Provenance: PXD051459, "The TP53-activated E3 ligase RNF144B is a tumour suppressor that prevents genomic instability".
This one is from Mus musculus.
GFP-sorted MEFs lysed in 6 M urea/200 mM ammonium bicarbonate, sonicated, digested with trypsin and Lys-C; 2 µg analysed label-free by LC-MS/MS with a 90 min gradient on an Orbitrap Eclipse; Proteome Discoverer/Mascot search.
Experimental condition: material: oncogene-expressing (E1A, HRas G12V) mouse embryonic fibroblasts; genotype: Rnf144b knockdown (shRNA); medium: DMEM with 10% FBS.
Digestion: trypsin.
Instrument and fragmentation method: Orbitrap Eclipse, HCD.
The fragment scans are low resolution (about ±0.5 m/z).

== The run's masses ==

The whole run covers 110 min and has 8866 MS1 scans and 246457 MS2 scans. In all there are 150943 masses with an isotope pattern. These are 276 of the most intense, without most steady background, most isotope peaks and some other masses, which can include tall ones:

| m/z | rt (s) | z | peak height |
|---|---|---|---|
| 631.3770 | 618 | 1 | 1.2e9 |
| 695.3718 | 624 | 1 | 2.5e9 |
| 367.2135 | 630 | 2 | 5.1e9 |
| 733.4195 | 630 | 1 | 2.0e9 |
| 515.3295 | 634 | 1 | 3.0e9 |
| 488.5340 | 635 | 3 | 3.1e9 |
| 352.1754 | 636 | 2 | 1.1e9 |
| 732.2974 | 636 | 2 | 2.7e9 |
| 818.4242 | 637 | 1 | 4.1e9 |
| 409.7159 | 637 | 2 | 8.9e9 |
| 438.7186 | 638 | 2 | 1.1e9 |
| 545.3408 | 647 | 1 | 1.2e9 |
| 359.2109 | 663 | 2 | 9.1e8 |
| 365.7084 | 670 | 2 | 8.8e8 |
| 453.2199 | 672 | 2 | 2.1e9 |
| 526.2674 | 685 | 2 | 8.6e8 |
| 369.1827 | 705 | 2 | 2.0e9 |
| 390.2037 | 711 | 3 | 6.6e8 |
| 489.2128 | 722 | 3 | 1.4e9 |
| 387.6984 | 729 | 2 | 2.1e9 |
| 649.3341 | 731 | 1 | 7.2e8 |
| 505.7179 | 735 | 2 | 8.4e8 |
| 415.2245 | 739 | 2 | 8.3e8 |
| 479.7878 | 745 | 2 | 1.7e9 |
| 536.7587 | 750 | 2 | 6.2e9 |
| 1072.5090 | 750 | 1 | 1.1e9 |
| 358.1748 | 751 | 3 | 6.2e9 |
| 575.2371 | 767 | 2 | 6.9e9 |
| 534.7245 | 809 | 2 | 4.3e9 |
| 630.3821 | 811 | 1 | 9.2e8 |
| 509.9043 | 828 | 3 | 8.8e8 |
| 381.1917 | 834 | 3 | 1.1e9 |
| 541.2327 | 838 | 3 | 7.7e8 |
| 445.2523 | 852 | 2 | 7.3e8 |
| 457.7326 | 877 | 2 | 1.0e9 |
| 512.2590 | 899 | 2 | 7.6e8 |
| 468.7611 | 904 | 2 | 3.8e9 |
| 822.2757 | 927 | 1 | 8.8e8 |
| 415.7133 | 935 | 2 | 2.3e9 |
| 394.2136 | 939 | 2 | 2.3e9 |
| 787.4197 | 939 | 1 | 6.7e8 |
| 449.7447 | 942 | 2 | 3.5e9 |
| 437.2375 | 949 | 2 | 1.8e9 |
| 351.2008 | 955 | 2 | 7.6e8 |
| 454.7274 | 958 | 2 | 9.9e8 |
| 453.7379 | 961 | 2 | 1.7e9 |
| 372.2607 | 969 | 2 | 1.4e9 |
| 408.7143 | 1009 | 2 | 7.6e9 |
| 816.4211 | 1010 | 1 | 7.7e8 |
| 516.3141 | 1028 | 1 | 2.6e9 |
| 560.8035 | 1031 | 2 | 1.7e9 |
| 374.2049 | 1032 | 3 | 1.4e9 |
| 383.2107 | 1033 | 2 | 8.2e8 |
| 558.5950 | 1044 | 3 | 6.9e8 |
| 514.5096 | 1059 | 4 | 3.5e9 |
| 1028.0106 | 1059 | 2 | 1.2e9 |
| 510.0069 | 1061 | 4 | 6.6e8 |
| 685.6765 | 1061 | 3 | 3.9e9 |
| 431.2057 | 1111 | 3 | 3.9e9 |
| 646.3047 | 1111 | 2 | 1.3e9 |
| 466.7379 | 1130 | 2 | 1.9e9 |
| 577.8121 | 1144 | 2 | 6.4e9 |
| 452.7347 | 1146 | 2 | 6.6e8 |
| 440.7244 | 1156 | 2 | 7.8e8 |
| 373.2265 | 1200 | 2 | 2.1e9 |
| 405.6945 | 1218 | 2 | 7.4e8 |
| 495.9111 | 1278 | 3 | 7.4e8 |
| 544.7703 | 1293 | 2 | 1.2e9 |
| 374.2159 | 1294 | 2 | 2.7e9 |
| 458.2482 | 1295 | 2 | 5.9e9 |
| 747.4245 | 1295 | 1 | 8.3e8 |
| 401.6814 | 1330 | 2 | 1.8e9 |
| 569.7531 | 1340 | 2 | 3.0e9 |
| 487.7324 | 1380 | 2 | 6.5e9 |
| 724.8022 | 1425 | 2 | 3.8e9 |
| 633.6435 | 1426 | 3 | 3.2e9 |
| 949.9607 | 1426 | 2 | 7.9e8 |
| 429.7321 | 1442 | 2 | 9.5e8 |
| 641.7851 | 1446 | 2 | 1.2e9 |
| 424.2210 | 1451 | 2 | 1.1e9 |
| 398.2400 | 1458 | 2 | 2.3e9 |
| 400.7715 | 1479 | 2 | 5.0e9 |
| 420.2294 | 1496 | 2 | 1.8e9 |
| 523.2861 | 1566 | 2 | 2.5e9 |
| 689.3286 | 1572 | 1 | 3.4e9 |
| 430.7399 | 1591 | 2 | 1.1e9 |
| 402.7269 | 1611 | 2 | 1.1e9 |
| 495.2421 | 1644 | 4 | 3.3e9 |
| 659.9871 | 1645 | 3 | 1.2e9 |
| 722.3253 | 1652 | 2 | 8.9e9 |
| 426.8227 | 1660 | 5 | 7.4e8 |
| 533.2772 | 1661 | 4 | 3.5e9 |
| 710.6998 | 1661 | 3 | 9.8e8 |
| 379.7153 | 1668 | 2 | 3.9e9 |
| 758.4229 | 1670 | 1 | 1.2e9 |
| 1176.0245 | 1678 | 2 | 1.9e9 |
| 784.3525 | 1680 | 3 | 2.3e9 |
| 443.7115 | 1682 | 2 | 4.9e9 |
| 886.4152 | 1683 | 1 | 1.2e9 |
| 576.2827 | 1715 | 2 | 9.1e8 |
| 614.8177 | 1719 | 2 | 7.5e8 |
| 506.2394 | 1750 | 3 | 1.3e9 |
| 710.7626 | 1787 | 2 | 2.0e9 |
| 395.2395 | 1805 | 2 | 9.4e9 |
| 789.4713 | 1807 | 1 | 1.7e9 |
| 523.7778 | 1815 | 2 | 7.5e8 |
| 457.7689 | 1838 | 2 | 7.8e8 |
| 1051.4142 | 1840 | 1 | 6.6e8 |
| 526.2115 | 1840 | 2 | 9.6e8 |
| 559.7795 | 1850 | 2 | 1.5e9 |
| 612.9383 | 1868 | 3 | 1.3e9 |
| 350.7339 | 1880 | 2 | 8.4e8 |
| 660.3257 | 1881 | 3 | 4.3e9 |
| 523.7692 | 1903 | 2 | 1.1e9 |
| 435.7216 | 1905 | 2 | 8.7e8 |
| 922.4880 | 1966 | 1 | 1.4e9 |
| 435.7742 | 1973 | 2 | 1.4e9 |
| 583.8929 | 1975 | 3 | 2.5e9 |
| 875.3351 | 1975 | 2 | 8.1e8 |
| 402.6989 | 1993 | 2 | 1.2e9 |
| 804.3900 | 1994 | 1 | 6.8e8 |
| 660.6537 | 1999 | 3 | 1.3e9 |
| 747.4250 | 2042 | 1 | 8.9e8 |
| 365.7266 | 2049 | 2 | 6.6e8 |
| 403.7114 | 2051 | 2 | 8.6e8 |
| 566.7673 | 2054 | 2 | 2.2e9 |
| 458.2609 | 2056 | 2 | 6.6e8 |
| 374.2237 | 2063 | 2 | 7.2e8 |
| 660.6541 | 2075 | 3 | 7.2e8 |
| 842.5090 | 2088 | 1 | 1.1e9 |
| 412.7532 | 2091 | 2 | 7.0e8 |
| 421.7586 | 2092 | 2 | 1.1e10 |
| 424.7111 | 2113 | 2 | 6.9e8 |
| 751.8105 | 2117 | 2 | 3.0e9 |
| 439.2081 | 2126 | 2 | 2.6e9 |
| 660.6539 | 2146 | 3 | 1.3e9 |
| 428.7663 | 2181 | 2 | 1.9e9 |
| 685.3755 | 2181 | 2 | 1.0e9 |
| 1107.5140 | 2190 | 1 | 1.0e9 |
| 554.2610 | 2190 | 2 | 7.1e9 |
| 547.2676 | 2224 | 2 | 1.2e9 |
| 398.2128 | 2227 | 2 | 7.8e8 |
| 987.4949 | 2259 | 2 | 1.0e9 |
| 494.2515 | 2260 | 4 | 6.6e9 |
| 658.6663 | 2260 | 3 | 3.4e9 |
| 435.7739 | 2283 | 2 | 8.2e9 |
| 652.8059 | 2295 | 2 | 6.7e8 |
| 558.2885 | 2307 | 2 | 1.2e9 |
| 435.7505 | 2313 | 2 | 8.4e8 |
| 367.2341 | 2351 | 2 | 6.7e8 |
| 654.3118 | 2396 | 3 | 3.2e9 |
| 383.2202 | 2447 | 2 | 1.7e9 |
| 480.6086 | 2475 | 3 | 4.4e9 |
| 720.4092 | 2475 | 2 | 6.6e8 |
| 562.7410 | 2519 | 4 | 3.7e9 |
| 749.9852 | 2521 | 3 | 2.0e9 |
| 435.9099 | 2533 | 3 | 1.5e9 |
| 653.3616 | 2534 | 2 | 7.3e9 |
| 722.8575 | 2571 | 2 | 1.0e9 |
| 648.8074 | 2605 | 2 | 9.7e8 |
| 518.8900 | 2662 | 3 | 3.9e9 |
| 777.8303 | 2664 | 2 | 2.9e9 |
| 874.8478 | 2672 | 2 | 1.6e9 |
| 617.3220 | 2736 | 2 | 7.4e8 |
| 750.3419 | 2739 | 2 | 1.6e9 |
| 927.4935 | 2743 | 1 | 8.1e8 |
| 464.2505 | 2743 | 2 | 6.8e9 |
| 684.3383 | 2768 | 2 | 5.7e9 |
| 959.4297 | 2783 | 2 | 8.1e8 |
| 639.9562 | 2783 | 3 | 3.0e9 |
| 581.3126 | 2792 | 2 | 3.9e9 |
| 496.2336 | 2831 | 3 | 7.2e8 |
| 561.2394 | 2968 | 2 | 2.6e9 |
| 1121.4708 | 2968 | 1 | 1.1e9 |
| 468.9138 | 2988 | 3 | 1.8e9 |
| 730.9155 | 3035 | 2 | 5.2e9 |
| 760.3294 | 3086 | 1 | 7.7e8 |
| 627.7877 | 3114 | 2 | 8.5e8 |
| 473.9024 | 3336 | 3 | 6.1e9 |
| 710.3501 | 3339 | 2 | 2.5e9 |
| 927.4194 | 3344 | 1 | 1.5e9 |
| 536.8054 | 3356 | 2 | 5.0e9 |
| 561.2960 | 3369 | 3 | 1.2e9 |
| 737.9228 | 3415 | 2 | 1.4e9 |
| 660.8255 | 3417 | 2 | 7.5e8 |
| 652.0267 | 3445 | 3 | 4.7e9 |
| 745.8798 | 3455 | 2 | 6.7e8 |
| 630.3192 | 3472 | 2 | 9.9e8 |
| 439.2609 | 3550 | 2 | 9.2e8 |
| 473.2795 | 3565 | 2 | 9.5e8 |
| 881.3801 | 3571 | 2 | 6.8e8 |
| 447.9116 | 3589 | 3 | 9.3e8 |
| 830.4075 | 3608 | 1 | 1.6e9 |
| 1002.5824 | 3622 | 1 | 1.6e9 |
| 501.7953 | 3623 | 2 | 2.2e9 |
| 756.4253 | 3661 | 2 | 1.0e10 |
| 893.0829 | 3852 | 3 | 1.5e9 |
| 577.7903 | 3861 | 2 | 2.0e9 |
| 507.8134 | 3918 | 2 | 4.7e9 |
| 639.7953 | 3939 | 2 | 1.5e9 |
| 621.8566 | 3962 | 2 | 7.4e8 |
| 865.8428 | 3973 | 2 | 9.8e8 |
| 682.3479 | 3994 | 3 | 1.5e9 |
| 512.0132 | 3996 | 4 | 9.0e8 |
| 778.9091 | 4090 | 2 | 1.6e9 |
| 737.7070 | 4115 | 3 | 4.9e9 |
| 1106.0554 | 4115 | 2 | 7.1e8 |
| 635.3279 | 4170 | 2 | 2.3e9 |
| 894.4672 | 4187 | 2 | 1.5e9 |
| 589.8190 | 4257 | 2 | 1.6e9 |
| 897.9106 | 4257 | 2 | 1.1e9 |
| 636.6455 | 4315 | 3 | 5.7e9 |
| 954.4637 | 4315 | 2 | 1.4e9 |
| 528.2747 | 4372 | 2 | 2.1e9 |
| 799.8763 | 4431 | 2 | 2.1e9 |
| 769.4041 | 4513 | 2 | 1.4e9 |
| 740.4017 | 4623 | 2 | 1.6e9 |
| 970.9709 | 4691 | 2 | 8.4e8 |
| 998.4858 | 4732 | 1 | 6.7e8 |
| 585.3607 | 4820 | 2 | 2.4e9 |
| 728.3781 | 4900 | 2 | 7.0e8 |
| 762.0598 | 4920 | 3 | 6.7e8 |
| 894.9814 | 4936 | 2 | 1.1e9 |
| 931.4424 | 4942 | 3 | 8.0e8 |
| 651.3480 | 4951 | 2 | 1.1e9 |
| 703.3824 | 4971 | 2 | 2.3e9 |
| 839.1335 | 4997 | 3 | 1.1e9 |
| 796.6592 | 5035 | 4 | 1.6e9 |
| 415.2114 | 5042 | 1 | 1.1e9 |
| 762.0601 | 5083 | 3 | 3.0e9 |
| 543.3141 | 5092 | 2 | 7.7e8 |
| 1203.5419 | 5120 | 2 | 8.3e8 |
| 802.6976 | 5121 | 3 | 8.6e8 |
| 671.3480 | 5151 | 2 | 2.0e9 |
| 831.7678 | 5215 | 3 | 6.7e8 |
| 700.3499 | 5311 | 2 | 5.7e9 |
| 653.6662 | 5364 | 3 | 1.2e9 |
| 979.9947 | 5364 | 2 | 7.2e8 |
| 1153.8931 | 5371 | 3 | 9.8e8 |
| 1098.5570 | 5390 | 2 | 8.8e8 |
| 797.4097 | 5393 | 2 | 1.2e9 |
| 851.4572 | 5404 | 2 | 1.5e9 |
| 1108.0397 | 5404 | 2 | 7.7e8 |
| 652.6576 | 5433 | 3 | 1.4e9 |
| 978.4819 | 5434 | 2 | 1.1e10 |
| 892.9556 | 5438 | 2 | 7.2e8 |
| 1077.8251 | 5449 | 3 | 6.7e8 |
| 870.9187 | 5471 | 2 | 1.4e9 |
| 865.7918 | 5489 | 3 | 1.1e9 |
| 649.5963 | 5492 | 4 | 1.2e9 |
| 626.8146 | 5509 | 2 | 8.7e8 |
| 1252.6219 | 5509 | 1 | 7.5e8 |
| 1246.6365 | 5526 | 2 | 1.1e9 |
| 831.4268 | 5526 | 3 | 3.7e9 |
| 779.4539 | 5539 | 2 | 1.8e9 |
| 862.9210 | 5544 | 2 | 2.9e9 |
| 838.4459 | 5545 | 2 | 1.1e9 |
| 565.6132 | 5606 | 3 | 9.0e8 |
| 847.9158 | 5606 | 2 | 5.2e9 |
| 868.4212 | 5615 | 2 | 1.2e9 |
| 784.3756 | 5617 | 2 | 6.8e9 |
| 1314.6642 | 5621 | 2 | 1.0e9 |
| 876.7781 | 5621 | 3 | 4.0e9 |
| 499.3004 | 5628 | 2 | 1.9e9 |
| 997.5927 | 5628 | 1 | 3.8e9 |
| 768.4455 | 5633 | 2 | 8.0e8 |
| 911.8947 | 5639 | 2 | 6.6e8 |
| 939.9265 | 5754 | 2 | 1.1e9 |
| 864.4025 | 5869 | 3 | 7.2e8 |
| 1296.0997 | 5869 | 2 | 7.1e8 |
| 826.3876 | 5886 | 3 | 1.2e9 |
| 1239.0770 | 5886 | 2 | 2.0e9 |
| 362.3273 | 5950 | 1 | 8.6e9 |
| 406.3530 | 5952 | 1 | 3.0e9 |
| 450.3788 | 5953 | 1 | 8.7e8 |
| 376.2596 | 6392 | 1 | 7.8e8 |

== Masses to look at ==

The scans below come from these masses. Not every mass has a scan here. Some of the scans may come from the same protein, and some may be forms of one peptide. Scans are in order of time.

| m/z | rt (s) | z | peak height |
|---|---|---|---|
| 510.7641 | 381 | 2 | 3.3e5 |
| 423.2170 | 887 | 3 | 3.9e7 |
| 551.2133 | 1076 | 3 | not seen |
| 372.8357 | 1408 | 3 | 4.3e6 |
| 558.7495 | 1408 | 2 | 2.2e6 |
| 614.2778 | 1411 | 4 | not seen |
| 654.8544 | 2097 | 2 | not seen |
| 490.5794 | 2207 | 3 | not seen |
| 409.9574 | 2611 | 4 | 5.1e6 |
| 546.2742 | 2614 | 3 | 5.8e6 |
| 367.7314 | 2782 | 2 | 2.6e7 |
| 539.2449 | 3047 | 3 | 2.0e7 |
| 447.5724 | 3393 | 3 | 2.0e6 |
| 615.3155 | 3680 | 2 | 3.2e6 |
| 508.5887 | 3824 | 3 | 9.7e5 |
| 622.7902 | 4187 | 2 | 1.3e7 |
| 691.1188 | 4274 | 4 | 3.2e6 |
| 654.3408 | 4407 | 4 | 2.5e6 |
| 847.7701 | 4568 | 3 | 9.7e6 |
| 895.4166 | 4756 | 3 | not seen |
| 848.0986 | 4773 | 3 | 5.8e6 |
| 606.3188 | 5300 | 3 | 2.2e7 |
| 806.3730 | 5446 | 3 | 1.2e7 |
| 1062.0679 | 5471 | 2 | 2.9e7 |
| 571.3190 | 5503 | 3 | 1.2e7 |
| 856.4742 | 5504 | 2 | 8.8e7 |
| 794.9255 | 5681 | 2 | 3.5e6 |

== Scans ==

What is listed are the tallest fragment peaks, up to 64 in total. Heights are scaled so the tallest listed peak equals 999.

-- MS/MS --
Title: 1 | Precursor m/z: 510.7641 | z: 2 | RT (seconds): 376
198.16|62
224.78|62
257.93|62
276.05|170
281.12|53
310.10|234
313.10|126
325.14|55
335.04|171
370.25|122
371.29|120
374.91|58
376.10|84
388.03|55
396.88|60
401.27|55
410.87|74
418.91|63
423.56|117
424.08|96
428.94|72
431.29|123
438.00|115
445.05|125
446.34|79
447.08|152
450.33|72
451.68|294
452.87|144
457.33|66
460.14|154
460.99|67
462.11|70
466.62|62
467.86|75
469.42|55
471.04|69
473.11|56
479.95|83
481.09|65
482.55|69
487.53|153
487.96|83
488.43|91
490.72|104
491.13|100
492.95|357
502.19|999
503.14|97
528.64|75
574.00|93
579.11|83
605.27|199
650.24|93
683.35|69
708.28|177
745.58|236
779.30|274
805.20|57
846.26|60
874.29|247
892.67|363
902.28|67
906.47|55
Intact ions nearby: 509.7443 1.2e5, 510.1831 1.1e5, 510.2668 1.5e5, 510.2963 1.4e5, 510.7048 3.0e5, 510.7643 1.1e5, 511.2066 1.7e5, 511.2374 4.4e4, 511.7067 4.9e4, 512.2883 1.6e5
Matched peaks:
ion	m/z
y2	276.05
y5	579.11
y6	650.24
y7	779.30
y8	892.67
y8^2+	447.08
b7	745.58
b8	874.29
y4-H2O	460.14
precursor-H2O^2+	502.19
Proposed peptide: KLEATSDEK
P(correct): 98%
Protein: GRIP and coiled-coil domain-containing protein 2 (Gcc2, Q8CHG3)

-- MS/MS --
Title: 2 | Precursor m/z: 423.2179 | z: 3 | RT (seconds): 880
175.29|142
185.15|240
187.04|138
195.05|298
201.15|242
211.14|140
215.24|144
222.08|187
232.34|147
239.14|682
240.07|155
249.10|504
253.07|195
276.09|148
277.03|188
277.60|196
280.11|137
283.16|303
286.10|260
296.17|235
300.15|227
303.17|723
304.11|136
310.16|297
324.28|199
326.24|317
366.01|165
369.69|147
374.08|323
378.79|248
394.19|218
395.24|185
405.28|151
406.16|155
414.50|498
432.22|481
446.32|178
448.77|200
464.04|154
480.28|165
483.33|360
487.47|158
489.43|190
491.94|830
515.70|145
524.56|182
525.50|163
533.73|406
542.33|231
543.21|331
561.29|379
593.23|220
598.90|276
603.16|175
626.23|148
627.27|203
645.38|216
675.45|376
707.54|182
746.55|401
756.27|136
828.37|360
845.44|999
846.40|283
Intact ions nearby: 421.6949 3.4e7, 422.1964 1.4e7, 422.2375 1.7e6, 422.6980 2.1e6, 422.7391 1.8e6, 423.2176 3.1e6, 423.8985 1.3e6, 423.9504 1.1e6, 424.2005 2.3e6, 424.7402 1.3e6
Matched peaks:
ion	m/z
y1	175.29
y2	303.17
y3	432.22
y4	561.29
y5	675.45
y7	845.44
y8^2+	491.94
y9^2+	542.33
y10^2+	598.90
b2	185.15
b5	480.28
b9^2+	483.33
b4-H2O	405.28
y7 isotope	846.40
Proposed peptide: ALTHGLNEEQR
P(correct): 99%
Protein: Importin-7 (Ipo7, Q9EPL8)

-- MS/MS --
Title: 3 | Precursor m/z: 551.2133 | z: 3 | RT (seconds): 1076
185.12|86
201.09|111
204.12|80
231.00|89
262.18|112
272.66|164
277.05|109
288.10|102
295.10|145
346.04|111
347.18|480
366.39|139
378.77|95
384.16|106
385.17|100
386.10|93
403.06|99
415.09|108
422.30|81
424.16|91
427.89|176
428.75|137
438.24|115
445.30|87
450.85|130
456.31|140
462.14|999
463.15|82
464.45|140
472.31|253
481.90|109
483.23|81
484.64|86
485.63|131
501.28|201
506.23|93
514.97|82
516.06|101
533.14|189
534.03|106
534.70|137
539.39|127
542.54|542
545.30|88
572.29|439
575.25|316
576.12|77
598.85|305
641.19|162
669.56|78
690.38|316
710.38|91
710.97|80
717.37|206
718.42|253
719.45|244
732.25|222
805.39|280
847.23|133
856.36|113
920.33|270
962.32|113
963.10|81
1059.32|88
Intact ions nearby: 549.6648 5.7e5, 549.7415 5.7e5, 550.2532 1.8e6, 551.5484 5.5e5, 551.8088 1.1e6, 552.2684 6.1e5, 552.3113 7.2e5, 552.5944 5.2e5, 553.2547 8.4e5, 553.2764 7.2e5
Matched peaks:
ion	m/z
y3	347.18
y4	462.14
y5	575.25
y6	690.38
y7	805.39
y8	920.33
b5	501.28
b6	572.29
b7	732.25
b8	847.23
b8^2+	424.16
b9	962.32
b9^2+	481.90
b10^2+	539.39
b5-H2O	483.23
b10-H2O	1059.32
precursor-H2O^3+	545.30
y4 isotope	463.15
y5 isotope	576.12
Proposed peptide: DGRGDAC[Carbamidomethyl]DDDIDGDR
P(correct): 99%
Protein: Cartilage oligomeric matrix protein (Comp, Q9R0G6)

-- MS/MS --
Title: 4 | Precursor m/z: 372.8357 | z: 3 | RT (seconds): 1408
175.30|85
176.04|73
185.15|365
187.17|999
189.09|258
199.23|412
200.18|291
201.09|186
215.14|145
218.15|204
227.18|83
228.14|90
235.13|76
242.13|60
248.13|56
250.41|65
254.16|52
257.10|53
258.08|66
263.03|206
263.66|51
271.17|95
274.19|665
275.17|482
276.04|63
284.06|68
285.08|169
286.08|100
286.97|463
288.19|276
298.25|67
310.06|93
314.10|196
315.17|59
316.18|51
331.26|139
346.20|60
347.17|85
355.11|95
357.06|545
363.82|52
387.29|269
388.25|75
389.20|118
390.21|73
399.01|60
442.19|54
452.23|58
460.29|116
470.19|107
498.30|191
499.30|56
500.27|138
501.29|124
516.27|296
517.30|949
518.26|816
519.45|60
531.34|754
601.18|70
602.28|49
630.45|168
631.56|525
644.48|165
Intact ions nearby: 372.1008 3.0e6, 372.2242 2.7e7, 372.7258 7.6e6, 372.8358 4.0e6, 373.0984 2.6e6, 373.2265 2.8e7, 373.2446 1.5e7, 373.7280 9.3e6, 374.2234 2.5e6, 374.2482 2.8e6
Matched peaks:
ion	m/z
y1	175.30
y3	387.29
y4	516.27
b3	310.06
b4	470.19
b5	601.18
y2-NH3	271.17
y3 isotope	388.25
Proposed peptide: DGHC[Carbamidomethyl]MEVIR
P(correct): 99%
Protein: Zinc-regulated GTPase metalloprotein activator 1 (Zng1, Q8VEH6)

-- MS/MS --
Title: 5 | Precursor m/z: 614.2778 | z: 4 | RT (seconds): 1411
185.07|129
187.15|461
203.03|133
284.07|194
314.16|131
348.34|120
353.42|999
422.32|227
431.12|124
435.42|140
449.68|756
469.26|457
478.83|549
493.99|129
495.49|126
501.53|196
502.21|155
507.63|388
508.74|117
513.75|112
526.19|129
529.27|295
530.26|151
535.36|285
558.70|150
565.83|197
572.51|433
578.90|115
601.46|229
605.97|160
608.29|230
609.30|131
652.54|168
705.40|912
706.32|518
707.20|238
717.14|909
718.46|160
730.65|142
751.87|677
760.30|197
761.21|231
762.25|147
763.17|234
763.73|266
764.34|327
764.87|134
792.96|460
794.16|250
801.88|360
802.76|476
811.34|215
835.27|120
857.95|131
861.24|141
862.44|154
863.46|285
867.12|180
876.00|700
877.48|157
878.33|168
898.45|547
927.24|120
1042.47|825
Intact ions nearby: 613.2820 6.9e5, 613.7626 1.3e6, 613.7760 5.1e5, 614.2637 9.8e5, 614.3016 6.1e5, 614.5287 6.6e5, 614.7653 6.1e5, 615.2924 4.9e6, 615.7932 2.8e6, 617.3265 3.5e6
Matched peaks:
ion	m/z
y3	422.32
y4	608.29
y5	705.40
y5^2+	353.42
y13^2+	857.95
b8	877.48
b11^2+	652.54
b11^3+	435.42
b12^2+	717.14
b13^2+	760.30
b14^2+	811.34
b14-H2O^2+	801.88
b9^2+ or b13^3+	507.63
b10^2+ or y13^3+	572.51
y5 isotope	706.32
Proposed peptide: AERPQTGHHEC[Carbamidomethyl]ESTEPWFQK
P(correct): 99%
Protein: Protein Shroom2 (Shroom2, A2ALU4)

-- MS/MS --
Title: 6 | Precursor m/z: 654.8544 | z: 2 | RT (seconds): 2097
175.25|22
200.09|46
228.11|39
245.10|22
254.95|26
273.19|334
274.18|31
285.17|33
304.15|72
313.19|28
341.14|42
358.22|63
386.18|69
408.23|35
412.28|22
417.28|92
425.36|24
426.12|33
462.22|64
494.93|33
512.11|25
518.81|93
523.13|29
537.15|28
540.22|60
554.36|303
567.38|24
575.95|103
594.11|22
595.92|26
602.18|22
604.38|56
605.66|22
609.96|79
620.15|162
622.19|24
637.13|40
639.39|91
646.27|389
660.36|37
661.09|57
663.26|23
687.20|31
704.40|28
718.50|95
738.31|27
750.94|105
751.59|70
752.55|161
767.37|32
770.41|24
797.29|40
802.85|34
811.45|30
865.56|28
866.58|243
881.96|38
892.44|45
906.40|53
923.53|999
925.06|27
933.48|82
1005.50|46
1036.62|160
Matched peaks:
ion	m/z
y1	175.25
y2	304.15
y3	417.28
y4	554.36
y6	752.55
y7	866.58
y8	923.53
y9	1036.62
y9^2+	518.81
y10^2+	575.95
y11^2+	604.38
b3	273.19
b4	386.18
b9	892.44
b10	1005.50
b6-NH3	540.22
b7-NH3	639.39
a3	245.10
a4	358.22
precursor-H2O^2+	646.27
Proposed peptide: TGNLGNVVHIER
P(correct): 99%
Protein: Ribosomal protein eL22-like 1 (Rpl22l1, Q9D7S7)

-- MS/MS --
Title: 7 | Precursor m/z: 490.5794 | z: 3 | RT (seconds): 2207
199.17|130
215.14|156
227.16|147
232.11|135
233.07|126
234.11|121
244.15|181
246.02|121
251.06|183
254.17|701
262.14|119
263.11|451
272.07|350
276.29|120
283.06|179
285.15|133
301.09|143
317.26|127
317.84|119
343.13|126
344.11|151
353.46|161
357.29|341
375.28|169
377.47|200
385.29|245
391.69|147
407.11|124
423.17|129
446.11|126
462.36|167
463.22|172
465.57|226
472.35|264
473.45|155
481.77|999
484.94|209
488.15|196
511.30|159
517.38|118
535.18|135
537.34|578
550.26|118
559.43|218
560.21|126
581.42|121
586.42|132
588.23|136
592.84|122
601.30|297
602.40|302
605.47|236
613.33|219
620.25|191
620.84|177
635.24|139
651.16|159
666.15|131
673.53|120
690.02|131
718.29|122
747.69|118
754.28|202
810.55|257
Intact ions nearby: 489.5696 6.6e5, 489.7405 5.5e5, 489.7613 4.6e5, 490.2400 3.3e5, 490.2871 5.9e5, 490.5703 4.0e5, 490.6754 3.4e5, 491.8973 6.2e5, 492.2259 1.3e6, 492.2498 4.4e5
Matched peaks:
ion	m/z
y3	375.28
y4	488.15
y5	559.43
b3	283.06
b7^2+	391.69
b11^2+	605.47
Proposed peptide: NPALQEEEALNNK
P(correct): 90%
Protein: CST complex subunit STN1 (Stn1, Q8K2X3)

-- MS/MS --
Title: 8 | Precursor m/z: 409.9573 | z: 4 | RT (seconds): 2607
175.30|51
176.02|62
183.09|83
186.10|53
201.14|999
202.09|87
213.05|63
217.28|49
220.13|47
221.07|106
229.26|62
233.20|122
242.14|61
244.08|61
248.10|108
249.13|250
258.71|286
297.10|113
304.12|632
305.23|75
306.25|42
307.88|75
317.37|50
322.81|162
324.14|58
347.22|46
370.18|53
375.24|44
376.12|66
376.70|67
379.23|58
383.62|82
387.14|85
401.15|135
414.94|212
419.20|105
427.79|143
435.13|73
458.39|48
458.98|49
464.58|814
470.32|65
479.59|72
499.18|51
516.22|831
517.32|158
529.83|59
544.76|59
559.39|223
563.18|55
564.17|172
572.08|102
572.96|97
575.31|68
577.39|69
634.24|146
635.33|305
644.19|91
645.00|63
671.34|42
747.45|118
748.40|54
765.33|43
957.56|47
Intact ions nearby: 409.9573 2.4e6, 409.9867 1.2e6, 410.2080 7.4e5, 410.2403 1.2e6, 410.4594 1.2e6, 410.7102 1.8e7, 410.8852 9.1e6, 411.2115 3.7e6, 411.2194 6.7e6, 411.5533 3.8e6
Matched peaks:
ion	m/z
y2	304.12
y3	419.20
y4	516.22
y4^2+	258.71
y5	644.19
y5^2+	322.81
y6^2+	379.23
y7^2+	414.94
y8	957.56
y9^2+	572.08
y10^3+	427.79
b2	229.26
y4-NH3	499.18
a2	201.14
y3-H2O or b10-H2O^3+	401.15
y4 isotope	517.32
Proposed peptide: DIQHWEALKPDER
P(correct): 99%
Protein: Ribonucleoside-diphosphate reductase subunit M2 (Rrm2, P11157)

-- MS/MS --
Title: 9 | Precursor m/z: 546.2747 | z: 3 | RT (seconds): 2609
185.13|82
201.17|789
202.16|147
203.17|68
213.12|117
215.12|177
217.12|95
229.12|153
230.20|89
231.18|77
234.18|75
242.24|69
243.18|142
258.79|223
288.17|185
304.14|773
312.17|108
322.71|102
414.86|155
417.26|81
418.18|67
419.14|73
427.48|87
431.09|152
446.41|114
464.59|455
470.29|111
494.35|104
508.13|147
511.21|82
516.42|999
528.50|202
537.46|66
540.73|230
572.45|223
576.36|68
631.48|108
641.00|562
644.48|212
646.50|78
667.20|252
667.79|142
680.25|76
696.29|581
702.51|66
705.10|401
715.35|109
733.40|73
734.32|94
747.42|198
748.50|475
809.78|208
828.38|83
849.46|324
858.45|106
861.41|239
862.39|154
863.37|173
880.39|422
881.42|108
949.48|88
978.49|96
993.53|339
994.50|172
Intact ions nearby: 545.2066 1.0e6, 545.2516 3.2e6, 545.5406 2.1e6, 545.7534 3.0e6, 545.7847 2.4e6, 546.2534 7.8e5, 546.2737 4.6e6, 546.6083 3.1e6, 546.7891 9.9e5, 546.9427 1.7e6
The same neutral mass as scan 8, at another charge and at about the same time. The peaks in common include scan 8's y2, y3, y4, y4^2+, y5, y5^2+, y7^2+ and y9^2+.
Matched peaks:
ion	m/z
y2	304.14
y3	419.14
y4	516.42
y4^2+	258.79
y5	644.48
y5^2+	322.71
y7	828.38
y7^2+	414.86
y9^2+	572.45
y10^2+	641.00
y11^2+	705.10
y12^3+	508.13
b2	229.12
b4	494.35
b5	680.25
b7	880.39
b8	993.53
b11^2+	667.79
a2	201.17
precursor-H2O^3+	540.73
b7 isotope	881.42
b8 isotope	994.50
Proposed peptide: DIQHWEALKPDER
P(correct): 99%
Protein: Ribonucleoside-diphosphate reductase subunit M2 (Rrm2, P11157)

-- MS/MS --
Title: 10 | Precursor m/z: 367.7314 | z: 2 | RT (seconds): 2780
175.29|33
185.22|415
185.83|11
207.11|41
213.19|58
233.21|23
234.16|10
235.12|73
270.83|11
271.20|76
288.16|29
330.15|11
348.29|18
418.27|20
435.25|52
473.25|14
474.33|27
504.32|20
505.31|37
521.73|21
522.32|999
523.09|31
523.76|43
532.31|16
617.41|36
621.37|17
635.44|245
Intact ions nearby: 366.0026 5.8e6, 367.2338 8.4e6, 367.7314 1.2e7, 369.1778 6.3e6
Matched peaks:
ion	m/z
y5	522.32
y6	635.44
y6-H2O	617.41
a2	185.22
Proposed peptide: VLPIVHG
P(correct): 95%
Protein: Arf-GAP with Rho-GAP domain, ANK repeat and PH domain-containing protein 1 (Arap1, Q4LDD4)

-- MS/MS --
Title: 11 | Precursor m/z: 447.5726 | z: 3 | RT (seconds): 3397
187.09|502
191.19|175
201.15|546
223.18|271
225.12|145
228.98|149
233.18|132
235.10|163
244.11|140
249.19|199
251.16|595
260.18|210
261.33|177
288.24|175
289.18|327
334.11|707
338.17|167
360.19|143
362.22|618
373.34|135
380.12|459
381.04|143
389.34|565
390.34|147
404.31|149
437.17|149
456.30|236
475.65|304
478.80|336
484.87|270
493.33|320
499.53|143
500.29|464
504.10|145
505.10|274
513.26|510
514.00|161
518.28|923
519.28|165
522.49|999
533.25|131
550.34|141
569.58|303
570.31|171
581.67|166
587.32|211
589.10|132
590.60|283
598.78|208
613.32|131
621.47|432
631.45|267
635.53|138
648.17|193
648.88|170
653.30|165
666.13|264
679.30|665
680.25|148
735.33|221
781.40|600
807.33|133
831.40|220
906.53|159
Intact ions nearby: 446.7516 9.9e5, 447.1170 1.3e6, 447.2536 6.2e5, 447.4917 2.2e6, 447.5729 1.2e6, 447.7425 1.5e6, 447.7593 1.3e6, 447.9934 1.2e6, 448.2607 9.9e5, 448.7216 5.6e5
Matched peaks: nothing assigned
Proposed peptide: not identified

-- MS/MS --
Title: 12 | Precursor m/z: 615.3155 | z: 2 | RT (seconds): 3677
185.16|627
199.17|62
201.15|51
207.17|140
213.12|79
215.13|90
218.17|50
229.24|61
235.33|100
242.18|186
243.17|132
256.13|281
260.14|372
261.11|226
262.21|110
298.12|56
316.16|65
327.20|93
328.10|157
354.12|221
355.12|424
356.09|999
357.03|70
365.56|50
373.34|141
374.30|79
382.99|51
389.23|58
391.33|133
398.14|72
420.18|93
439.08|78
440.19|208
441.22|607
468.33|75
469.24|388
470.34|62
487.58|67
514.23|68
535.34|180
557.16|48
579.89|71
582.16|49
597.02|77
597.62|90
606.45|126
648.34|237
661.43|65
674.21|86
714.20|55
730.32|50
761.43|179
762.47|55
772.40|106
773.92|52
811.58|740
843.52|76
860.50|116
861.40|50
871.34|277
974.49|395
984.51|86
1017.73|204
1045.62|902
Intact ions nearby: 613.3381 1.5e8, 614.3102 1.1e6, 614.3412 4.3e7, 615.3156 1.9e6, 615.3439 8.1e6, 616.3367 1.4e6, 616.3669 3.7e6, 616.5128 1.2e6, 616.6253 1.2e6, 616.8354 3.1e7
Matched peaks:
ion	m/z
y2	260.14
y3	420.18
y4	535.34
y5	648.34
y6	811.58
y7	974.49
y8	1045.62
b2	185.16
b3	256.13
b5	582.16
y2-H2O	242.18
a4	391.33
precursor-H2O^2+	606.45
Proposed peptide: LAAYYIDC[Carbamidomethyl]IK
P(correct): 99%
Protein: Fatty acid synthase (Fasn, P19096)

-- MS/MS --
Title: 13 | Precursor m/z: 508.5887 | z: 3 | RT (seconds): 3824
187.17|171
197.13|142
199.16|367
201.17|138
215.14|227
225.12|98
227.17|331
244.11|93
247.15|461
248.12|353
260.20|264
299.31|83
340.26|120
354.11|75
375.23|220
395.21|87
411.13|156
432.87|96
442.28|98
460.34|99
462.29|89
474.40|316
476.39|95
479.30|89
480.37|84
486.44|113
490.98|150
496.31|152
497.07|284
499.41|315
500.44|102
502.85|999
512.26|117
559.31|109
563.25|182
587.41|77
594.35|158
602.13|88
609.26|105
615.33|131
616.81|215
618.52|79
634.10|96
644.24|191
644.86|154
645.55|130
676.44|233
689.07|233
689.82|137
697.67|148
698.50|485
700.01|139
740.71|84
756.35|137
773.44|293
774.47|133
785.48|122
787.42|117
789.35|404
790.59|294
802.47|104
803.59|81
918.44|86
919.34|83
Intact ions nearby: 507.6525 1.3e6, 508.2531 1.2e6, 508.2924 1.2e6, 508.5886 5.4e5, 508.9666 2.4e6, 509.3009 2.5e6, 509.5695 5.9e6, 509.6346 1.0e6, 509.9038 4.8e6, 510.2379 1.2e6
Matched peaks: nothing assigned
Proposed peptide: unidentified

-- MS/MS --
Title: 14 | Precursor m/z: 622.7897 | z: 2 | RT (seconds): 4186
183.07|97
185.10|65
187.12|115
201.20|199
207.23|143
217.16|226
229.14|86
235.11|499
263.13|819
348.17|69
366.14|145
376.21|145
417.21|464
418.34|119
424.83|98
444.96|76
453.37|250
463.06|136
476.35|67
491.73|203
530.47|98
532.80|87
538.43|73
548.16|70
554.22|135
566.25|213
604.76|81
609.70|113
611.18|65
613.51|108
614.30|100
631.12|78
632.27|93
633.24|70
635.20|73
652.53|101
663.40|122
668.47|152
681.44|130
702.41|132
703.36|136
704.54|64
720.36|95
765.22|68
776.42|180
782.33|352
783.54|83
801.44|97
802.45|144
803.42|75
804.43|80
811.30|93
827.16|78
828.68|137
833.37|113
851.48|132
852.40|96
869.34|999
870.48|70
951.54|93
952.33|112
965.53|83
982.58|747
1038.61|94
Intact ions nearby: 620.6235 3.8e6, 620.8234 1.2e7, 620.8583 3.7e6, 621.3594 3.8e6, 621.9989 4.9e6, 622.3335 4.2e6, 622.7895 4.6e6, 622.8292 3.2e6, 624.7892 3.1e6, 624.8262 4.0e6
Matched peaks:
ion	m/z
y2	207.23
y4	417.21
y5	554.22
y6	668.47
y7	782.33
y8	869.34
y9	982.58
y9^2+	491.73
b2	263.13
b3	376.21
b4	463.06
b9	1038.61
y7-NH3	765.22
y8-H2O	851.48
y9-NH3	965.53
b7-NH3	811.30
a2	235.11
a3	348.17
y4 isotope	418.34
y8 isotope	870.48
Proposed peptide: FDLSNNHPLGM
P(correct): 99%
Protein: Fatty acid synthase (Fasn, P19096)

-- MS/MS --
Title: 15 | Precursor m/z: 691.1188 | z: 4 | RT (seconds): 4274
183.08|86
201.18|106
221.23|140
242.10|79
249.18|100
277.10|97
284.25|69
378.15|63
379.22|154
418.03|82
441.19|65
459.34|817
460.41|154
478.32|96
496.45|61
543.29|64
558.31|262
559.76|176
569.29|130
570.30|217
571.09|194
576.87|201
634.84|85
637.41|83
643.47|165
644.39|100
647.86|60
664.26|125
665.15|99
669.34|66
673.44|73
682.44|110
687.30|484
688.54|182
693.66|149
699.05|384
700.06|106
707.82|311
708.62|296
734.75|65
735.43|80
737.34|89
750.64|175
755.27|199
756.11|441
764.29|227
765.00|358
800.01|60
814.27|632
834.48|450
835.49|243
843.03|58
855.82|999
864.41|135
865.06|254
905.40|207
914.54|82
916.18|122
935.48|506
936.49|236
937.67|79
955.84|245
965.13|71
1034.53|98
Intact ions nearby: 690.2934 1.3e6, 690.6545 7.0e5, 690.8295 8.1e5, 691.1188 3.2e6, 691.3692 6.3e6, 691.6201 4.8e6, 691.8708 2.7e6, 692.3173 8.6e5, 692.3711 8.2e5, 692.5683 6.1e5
Matched peaks:
ion	m/z
y5	459.34
y6	558.31
y7	687.30
y9	935.48
y10	1034.53
b2	242.10
b3	379.22
b4	478.32
b7	737.34
b12^2+	664.26
b13^2+	707.82
b14^2+	764.29
b15^2+	814.27
b16^2+	864.41
y2-NH3	201.18
y5-H2O	441.19
y7-H2O	669.34
b8^2+ or y8^2+	418.03
y18^3+ or b18^3+	643.47
y8 or b8	834.48
y5 isotope	460.41
y9 isotope	936.49
Proposed peptide: LQHVSTAPHLDQSIVTVTFEVPGSAK
P(correct): 99%
Protein: Zinc-regulated GTPase metalloprotein activator 1 (Zng1, Q8VEH6)

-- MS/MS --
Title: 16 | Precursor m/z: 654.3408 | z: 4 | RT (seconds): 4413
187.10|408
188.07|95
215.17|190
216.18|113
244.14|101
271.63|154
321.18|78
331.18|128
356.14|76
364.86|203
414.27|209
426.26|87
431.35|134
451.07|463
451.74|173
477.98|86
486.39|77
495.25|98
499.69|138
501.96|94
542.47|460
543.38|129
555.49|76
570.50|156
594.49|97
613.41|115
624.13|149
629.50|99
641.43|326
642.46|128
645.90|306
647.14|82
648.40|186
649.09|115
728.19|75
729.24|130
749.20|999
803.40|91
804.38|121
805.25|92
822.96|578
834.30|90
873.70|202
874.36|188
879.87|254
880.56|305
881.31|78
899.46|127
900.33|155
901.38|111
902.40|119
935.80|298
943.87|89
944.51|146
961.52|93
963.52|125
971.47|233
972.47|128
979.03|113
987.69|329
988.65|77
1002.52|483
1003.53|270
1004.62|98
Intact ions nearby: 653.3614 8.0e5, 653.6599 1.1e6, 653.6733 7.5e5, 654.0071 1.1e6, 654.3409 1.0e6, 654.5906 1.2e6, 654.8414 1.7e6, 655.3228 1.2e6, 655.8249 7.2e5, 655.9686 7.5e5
Matched peaks:
ion	m/z
y9	1002.52
y9^2+	501.96
y13^2+	749.20
y15^2+	879.87
y17^2+	987.69
b2	244.14
b4	414.27
b5	542.47
b5^2+	271.63
b6	641.43
b6^2+	321.18
b7^2+	364.86
b9	971.47
b9^2+	486.39
b17^2+	963.52
a6	613.41
b5 isotope	543.38
b6 isotope	642.46
b9 isotope	972.47
y9 isotope	1003.53
Proposed peptide: RSGLQVSQDFPFLHPSETSVLNR
P(correct): 99%
Protein: Gamma-tubulin complex component 4 (Tubgcp4, Q9D4F8)

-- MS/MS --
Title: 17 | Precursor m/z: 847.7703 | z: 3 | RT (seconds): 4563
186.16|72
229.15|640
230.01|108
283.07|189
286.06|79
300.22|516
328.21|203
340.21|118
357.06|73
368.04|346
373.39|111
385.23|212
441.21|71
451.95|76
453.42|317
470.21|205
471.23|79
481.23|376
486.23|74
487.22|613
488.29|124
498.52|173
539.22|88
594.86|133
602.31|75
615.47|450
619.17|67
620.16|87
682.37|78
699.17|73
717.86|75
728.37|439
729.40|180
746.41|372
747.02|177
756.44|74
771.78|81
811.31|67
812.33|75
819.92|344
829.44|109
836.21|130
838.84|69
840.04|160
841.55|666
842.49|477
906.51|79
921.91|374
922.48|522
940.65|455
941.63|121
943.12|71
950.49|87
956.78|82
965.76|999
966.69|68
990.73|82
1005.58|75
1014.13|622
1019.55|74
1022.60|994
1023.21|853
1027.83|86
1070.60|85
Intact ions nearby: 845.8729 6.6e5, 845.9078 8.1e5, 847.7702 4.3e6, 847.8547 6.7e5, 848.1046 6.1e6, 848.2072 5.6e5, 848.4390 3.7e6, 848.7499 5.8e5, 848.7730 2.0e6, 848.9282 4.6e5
Matched peaks:
ion	m/z
y4	487.22
y5	615.47
y6	728.37
y7	841.55
y8	940.65
y13^2+	717.86
y14^2+	746.41
y15^2+	819.92
y17^2+	922.48
y18^2+	965.76
y19^2+	1022.60
y22^3+	771.78
b3	229.15
b4	328.21
b5	385.23
y18-H2O^2+	956.78
b9-NH3	829.44
y4 isotope	488.29
y6 isotope	729.40
y8 isotope	941.63
Proposed peptide: GGNVGINSFGFGGSNVHVILQPNTR
P(correct): 99%
Protein: Fatty acid synthase (Fasn, P19096)

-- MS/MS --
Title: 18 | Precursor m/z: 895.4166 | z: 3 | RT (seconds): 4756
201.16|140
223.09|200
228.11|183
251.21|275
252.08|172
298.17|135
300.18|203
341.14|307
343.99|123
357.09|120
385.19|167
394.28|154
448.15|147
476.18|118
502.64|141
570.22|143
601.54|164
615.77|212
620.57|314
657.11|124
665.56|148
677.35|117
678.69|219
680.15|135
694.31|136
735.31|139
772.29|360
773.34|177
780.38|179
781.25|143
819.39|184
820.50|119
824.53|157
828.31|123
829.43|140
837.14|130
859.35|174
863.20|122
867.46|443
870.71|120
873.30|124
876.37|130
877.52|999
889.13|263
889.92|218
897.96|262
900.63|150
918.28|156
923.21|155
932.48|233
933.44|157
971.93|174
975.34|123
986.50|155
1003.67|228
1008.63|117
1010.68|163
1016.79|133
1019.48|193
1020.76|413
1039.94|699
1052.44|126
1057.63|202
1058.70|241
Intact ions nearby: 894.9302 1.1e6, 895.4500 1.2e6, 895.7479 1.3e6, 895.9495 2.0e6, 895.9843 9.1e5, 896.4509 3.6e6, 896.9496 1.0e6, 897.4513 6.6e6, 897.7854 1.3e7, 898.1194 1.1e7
Matched peaks: nothing assigned
Proposed peptide: no peptide assigned

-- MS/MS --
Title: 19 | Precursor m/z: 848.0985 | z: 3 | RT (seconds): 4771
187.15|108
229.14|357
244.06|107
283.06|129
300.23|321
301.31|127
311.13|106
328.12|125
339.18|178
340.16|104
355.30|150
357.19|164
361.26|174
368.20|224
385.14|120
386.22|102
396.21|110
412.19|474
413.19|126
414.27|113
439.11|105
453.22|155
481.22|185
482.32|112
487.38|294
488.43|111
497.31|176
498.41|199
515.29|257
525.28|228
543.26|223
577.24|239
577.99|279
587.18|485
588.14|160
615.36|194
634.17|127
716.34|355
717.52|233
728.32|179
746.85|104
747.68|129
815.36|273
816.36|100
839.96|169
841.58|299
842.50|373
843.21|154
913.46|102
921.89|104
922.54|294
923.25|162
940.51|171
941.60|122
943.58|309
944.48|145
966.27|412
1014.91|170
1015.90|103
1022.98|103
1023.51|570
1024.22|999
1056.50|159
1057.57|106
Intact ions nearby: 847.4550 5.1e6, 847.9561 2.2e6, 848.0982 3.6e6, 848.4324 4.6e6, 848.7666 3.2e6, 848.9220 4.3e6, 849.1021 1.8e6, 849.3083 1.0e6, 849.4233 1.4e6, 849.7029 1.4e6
Relative to scan 17, the neutral mass is about 0.98 Da heavier. The peaks in common include that scan's b3, b5, y4, y5, y6, y7 and y8.
Matched peaks:
ion	m/z
y4	487.38
y5	615.36
y6	728.32
y7	841.58
y8	940.51
y18^2+	966.27
y19^2+	1023.51
b3	229.14
b5	385.14
b5-NH3	368.20
a4	300.23
b6 or y14^3+	498.41
y17^2+ or y8-H2O	922.54
y4 isotope	488.43
y8 isotope	941.60
Proposed peptide: GGNVGINSFGFGGSN[Deamidated]VHVILQPNTR
P(correct): 90%
Alternatives: GGNVGIN[Deamidated]SFGFGGSNVHVILQPNTR (confidence 5%)
The fragments leave the site open.
Protein: Fatty acid synthase (Fasn, P19096)

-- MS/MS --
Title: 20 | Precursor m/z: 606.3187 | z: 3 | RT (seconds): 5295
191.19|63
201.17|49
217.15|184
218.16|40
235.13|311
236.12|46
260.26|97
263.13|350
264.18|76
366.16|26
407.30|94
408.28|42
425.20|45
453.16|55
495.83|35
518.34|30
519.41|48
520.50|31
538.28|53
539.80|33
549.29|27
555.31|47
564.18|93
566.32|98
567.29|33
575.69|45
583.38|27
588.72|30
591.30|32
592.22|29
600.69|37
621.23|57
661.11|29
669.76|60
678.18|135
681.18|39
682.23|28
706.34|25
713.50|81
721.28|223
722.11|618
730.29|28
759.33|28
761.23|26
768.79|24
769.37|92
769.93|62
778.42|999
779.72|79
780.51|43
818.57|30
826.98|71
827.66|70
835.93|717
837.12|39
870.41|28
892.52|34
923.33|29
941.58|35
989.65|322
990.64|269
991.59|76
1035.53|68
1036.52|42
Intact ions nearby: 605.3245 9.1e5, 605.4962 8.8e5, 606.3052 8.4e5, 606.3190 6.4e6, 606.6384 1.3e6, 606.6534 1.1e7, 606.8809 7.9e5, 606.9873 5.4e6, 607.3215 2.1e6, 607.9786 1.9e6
Matched peaks:
ion	m/z
y2	260.26
y3	407.30
y8	892.52
y9	989.65
y10^2+	564.18
y12^2+	678.18
y13^2+	721.28
y14^2+	778.42
b2	263.13
a2	235.13
y14-NH3^2+ or y14-H2O^2+	769.37
b15^2+ or y15^2+	835.93
Proposed peptide: FDLSNNHPLGMAIFLK
P(correct): 99%
Protein: Fatty acid synthase (Fasn, P19096)

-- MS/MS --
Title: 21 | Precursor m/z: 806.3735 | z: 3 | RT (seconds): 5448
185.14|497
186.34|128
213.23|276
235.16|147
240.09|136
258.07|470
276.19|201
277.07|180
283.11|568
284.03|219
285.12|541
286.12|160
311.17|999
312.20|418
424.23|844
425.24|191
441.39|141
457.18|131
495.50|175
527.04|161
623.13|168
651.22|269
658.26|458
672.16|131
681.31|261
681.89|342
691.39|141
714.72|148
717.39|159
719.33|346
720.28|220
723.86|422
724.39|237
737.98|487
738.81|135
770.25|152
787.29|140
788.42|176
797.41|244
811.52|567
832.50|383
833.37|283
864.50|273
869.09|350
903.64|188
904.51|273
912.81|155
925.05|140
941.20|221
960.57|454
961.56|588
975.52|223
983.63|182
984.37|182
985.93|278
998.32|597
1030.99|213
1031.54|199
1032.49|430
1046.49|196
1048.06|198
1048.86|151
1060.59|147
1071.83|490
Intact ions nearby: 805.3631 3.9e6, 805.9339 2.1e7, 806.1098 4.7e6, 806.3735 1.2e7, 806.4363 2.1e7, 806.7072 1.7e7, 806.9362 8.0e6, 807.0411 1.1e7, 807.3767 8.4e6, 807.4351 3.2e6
Matched peaks:
ion	m/z
y2	276.19
y6	681.31
b2	285.12
b7	864.50
b8	961.56
b9	1060.59
b13^2+	737.98
b14^2+	811.52
b15^2+	869.09
b16^2+	912.81
b17^2+	941.20
b18^2+	998.32
b19^2+	1071.83
b16-H2O^2+	903.64
Proposed peptide: FHLDLTHPVEDGIFDSGNFEQ
P(correct): 99%
Protein: Ribosomal protein eL22-like 1 (Rpl22l1, Q9D7S7)

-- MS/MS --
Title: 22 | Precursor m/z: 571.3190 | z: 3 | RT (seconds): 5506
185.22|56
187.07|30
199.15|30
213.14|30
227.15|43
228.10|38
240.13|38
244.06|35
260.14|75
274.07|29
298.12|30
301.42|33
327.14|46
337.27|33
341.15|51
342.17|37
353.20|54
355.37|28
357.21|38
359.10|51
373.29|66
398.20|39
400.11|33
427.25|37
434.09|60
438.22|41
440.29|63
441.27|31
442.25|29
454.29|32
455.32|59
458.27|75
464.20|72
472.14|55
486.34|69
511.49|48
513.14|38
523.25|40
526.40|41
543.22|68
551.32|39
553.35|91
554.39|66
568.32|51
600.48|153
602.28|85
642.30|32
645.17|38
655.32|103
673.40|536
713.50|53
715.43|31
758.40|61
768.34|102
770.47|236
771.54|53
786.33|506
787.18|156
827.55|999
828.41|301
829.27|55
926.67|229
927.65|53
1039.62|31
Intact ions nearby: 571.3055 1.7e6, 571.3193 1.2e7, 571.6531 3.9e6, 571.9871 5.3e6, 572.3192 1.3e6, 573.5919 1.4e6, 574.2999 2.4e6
Matched peaks:
ion	m/z
y2	260.14
y3	373.29
y4	486.34
y5	600.48
y6	713.50
y7	770.47
y8	827.55
y9	926.67
y10	1039.62
b3	274.07
b4	434.09
b6	602.28
b7	673.40
b8	786.33
b5-H2O	513.14
b7-H2O	655.32
b8-H2O	768.34
y7 isotope	771.54
b8 isotope	787.18
y8 isotope	828.41
y9 isotope	927.65
Proposed peptide: SGEC[Carbamidomethyl]PAALVGGINLLLK
P(correct): 99%
Protein: Fatty acid synthase (Fasn, P19096)

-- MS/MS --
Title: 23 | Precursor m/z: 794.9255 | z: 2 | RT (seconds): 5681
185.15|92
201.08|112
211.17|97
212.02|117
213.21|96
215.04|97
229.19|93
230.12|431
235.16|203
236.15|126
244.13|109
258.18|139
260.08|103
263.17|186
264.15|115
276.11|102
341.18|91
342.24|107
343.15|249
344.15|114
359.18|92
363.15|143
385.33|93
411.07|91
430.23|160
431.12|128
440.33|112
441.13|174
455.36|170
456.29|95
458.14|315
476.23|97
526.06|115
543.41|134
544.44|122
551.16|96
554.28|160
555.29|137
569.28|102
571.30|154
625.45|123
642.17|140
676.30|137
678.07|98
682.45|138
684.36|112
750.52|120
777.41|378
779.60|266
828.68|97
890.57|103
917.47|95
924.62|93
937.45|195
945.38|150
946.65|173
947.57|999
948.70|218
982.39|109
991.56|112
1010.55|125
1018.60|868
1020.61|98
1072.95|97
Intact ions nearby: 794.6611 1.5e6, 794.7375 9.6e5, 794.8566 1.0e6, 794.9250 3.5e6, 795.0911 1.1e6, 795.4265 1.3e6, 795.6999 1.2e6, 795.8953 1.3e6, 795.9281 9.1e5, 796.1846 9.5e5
Matched peaks:
ion	m/z
y2	276.11
y3	363.15
y4	476.23
y6	676.30
y7	777.41
y8	890.57
y9	947.57
y10	1018.60
b2	230.12
b3	343.15
b4	458.14
b5	571.30
b6	642.17
y2-H2O	258.18
b2-H2O	212.02
b4-NH3	441.13
b5-NH3	554.28
b10-H2O	982.39
a4	430.23
y9 isotope	948.70
Proposed peptide: DNLDLAGLTSLLSEK
P(correct): 99%
Protein: CST complex subunit STN1 (Stn1, Q8K2X3)

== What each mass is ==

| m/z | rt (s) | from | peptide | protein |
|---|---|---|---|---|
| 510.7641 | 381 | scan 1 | KLEATSDEK | Gcc2 |
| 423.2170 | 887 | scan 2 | ALTHGLNEEQR | Ipo7 |
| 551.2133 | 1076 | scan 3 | DGRGDAC[Carbamidomethyl]DDDIDGDR | Comp |
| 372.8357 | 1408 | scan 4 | DGHC[Carbamidomethyl]MEVIR | Zng1 |
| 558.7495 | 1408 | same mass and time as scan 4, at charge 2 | DGHC[Carbamidomethyl]MEVIR | Zng1 |
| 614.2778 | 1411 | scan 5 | AERPQTGHHEC[Carbamidomethyl]ESTEPWFQK | Shroom2 |
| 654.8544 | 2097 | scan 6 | TGNLGNVVHIER | Rpl22l1 |
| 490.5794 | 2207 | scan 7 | NPALQEEEALNNK | Stn1 |
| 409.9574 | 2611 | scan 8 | DIQHWEALKPDER | Rrm2 |
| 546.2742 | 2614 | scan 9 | DIQHWEALKPDER | Rrm2 |
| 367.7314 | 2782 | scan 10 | VLPIVHG | Arap1 |
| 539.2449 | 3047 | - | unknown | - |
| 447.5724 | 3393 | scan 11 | unknown | - |
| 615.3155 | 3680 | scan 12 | LAAYYIDC[Carbamidomethyl]IK | Fasn |
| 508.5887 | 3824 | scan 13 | unknown | - |
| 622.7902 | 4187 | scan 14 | FDLSNNHPLGM | Fasn |
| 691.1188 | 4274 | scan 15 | LQHVSTAPHLDQSIVTVTFEVPGSAK | Zng1 |
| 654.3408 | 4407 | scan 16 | RSGLQVSQDFPFLHPSETSVLNR | Tubgcp4 |
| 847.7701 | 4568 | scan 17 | GGNVGINSFGFGGSNVHVILQPNTR | Fasn |
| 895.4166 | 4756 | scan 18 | unknown | - |
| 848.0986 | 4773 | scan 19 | GGNVGINSFGFGGSN[Deamidated]VHVILQPNTR (site uncertain) | Fasn |
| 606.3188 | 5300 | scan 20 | FDLSNNHPLGMAIFLK | Fasn |
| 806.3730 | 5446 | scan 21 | FHLDLTHPVEDGIFDSGNFEQ | Rpl22l1 |
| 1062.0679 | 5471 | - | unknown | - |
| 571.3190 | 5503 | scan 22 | SGEC[Carbamidomethyl]PAALVGGINLLLK | Fasn |
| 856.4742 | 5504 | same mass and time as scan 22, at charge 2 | SGEC[Carbamidomethyl]PAALVGGINLLLK | Fasn |
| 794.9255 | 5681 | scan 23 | DNLDLAGLTSLLSEK | Stn1 |

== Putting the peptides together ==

- Scans 4 and 15: 2 peptides of Zinc-regulated GTPase metalloprotein activator 1 (Zng1, Q8VEH6). These scans cover residues 258-283 and 304-312 of its 393 residues.
- Scans 6 and 21: 2 peptides of Ribosomal protein eL22-like 1 (Rpl22l1, Q9D7S7). These scans cover residues 16-36 and 48-59 of its 122 residues.
- Scans 7 and 23: 2 peptides of CST complex subunit STN1 (Stn1, Q8K2X3). These scans cover residues 194-221 of its 378 residues.
- Scans 12, 14, 17, 19, 20 and 22: 5 peptides of Fatty acid synthase (Fasn, P19096). These scans cover residues 177-193, 385-409, 1765-1780 and 2278-2287 of its 2504 residues.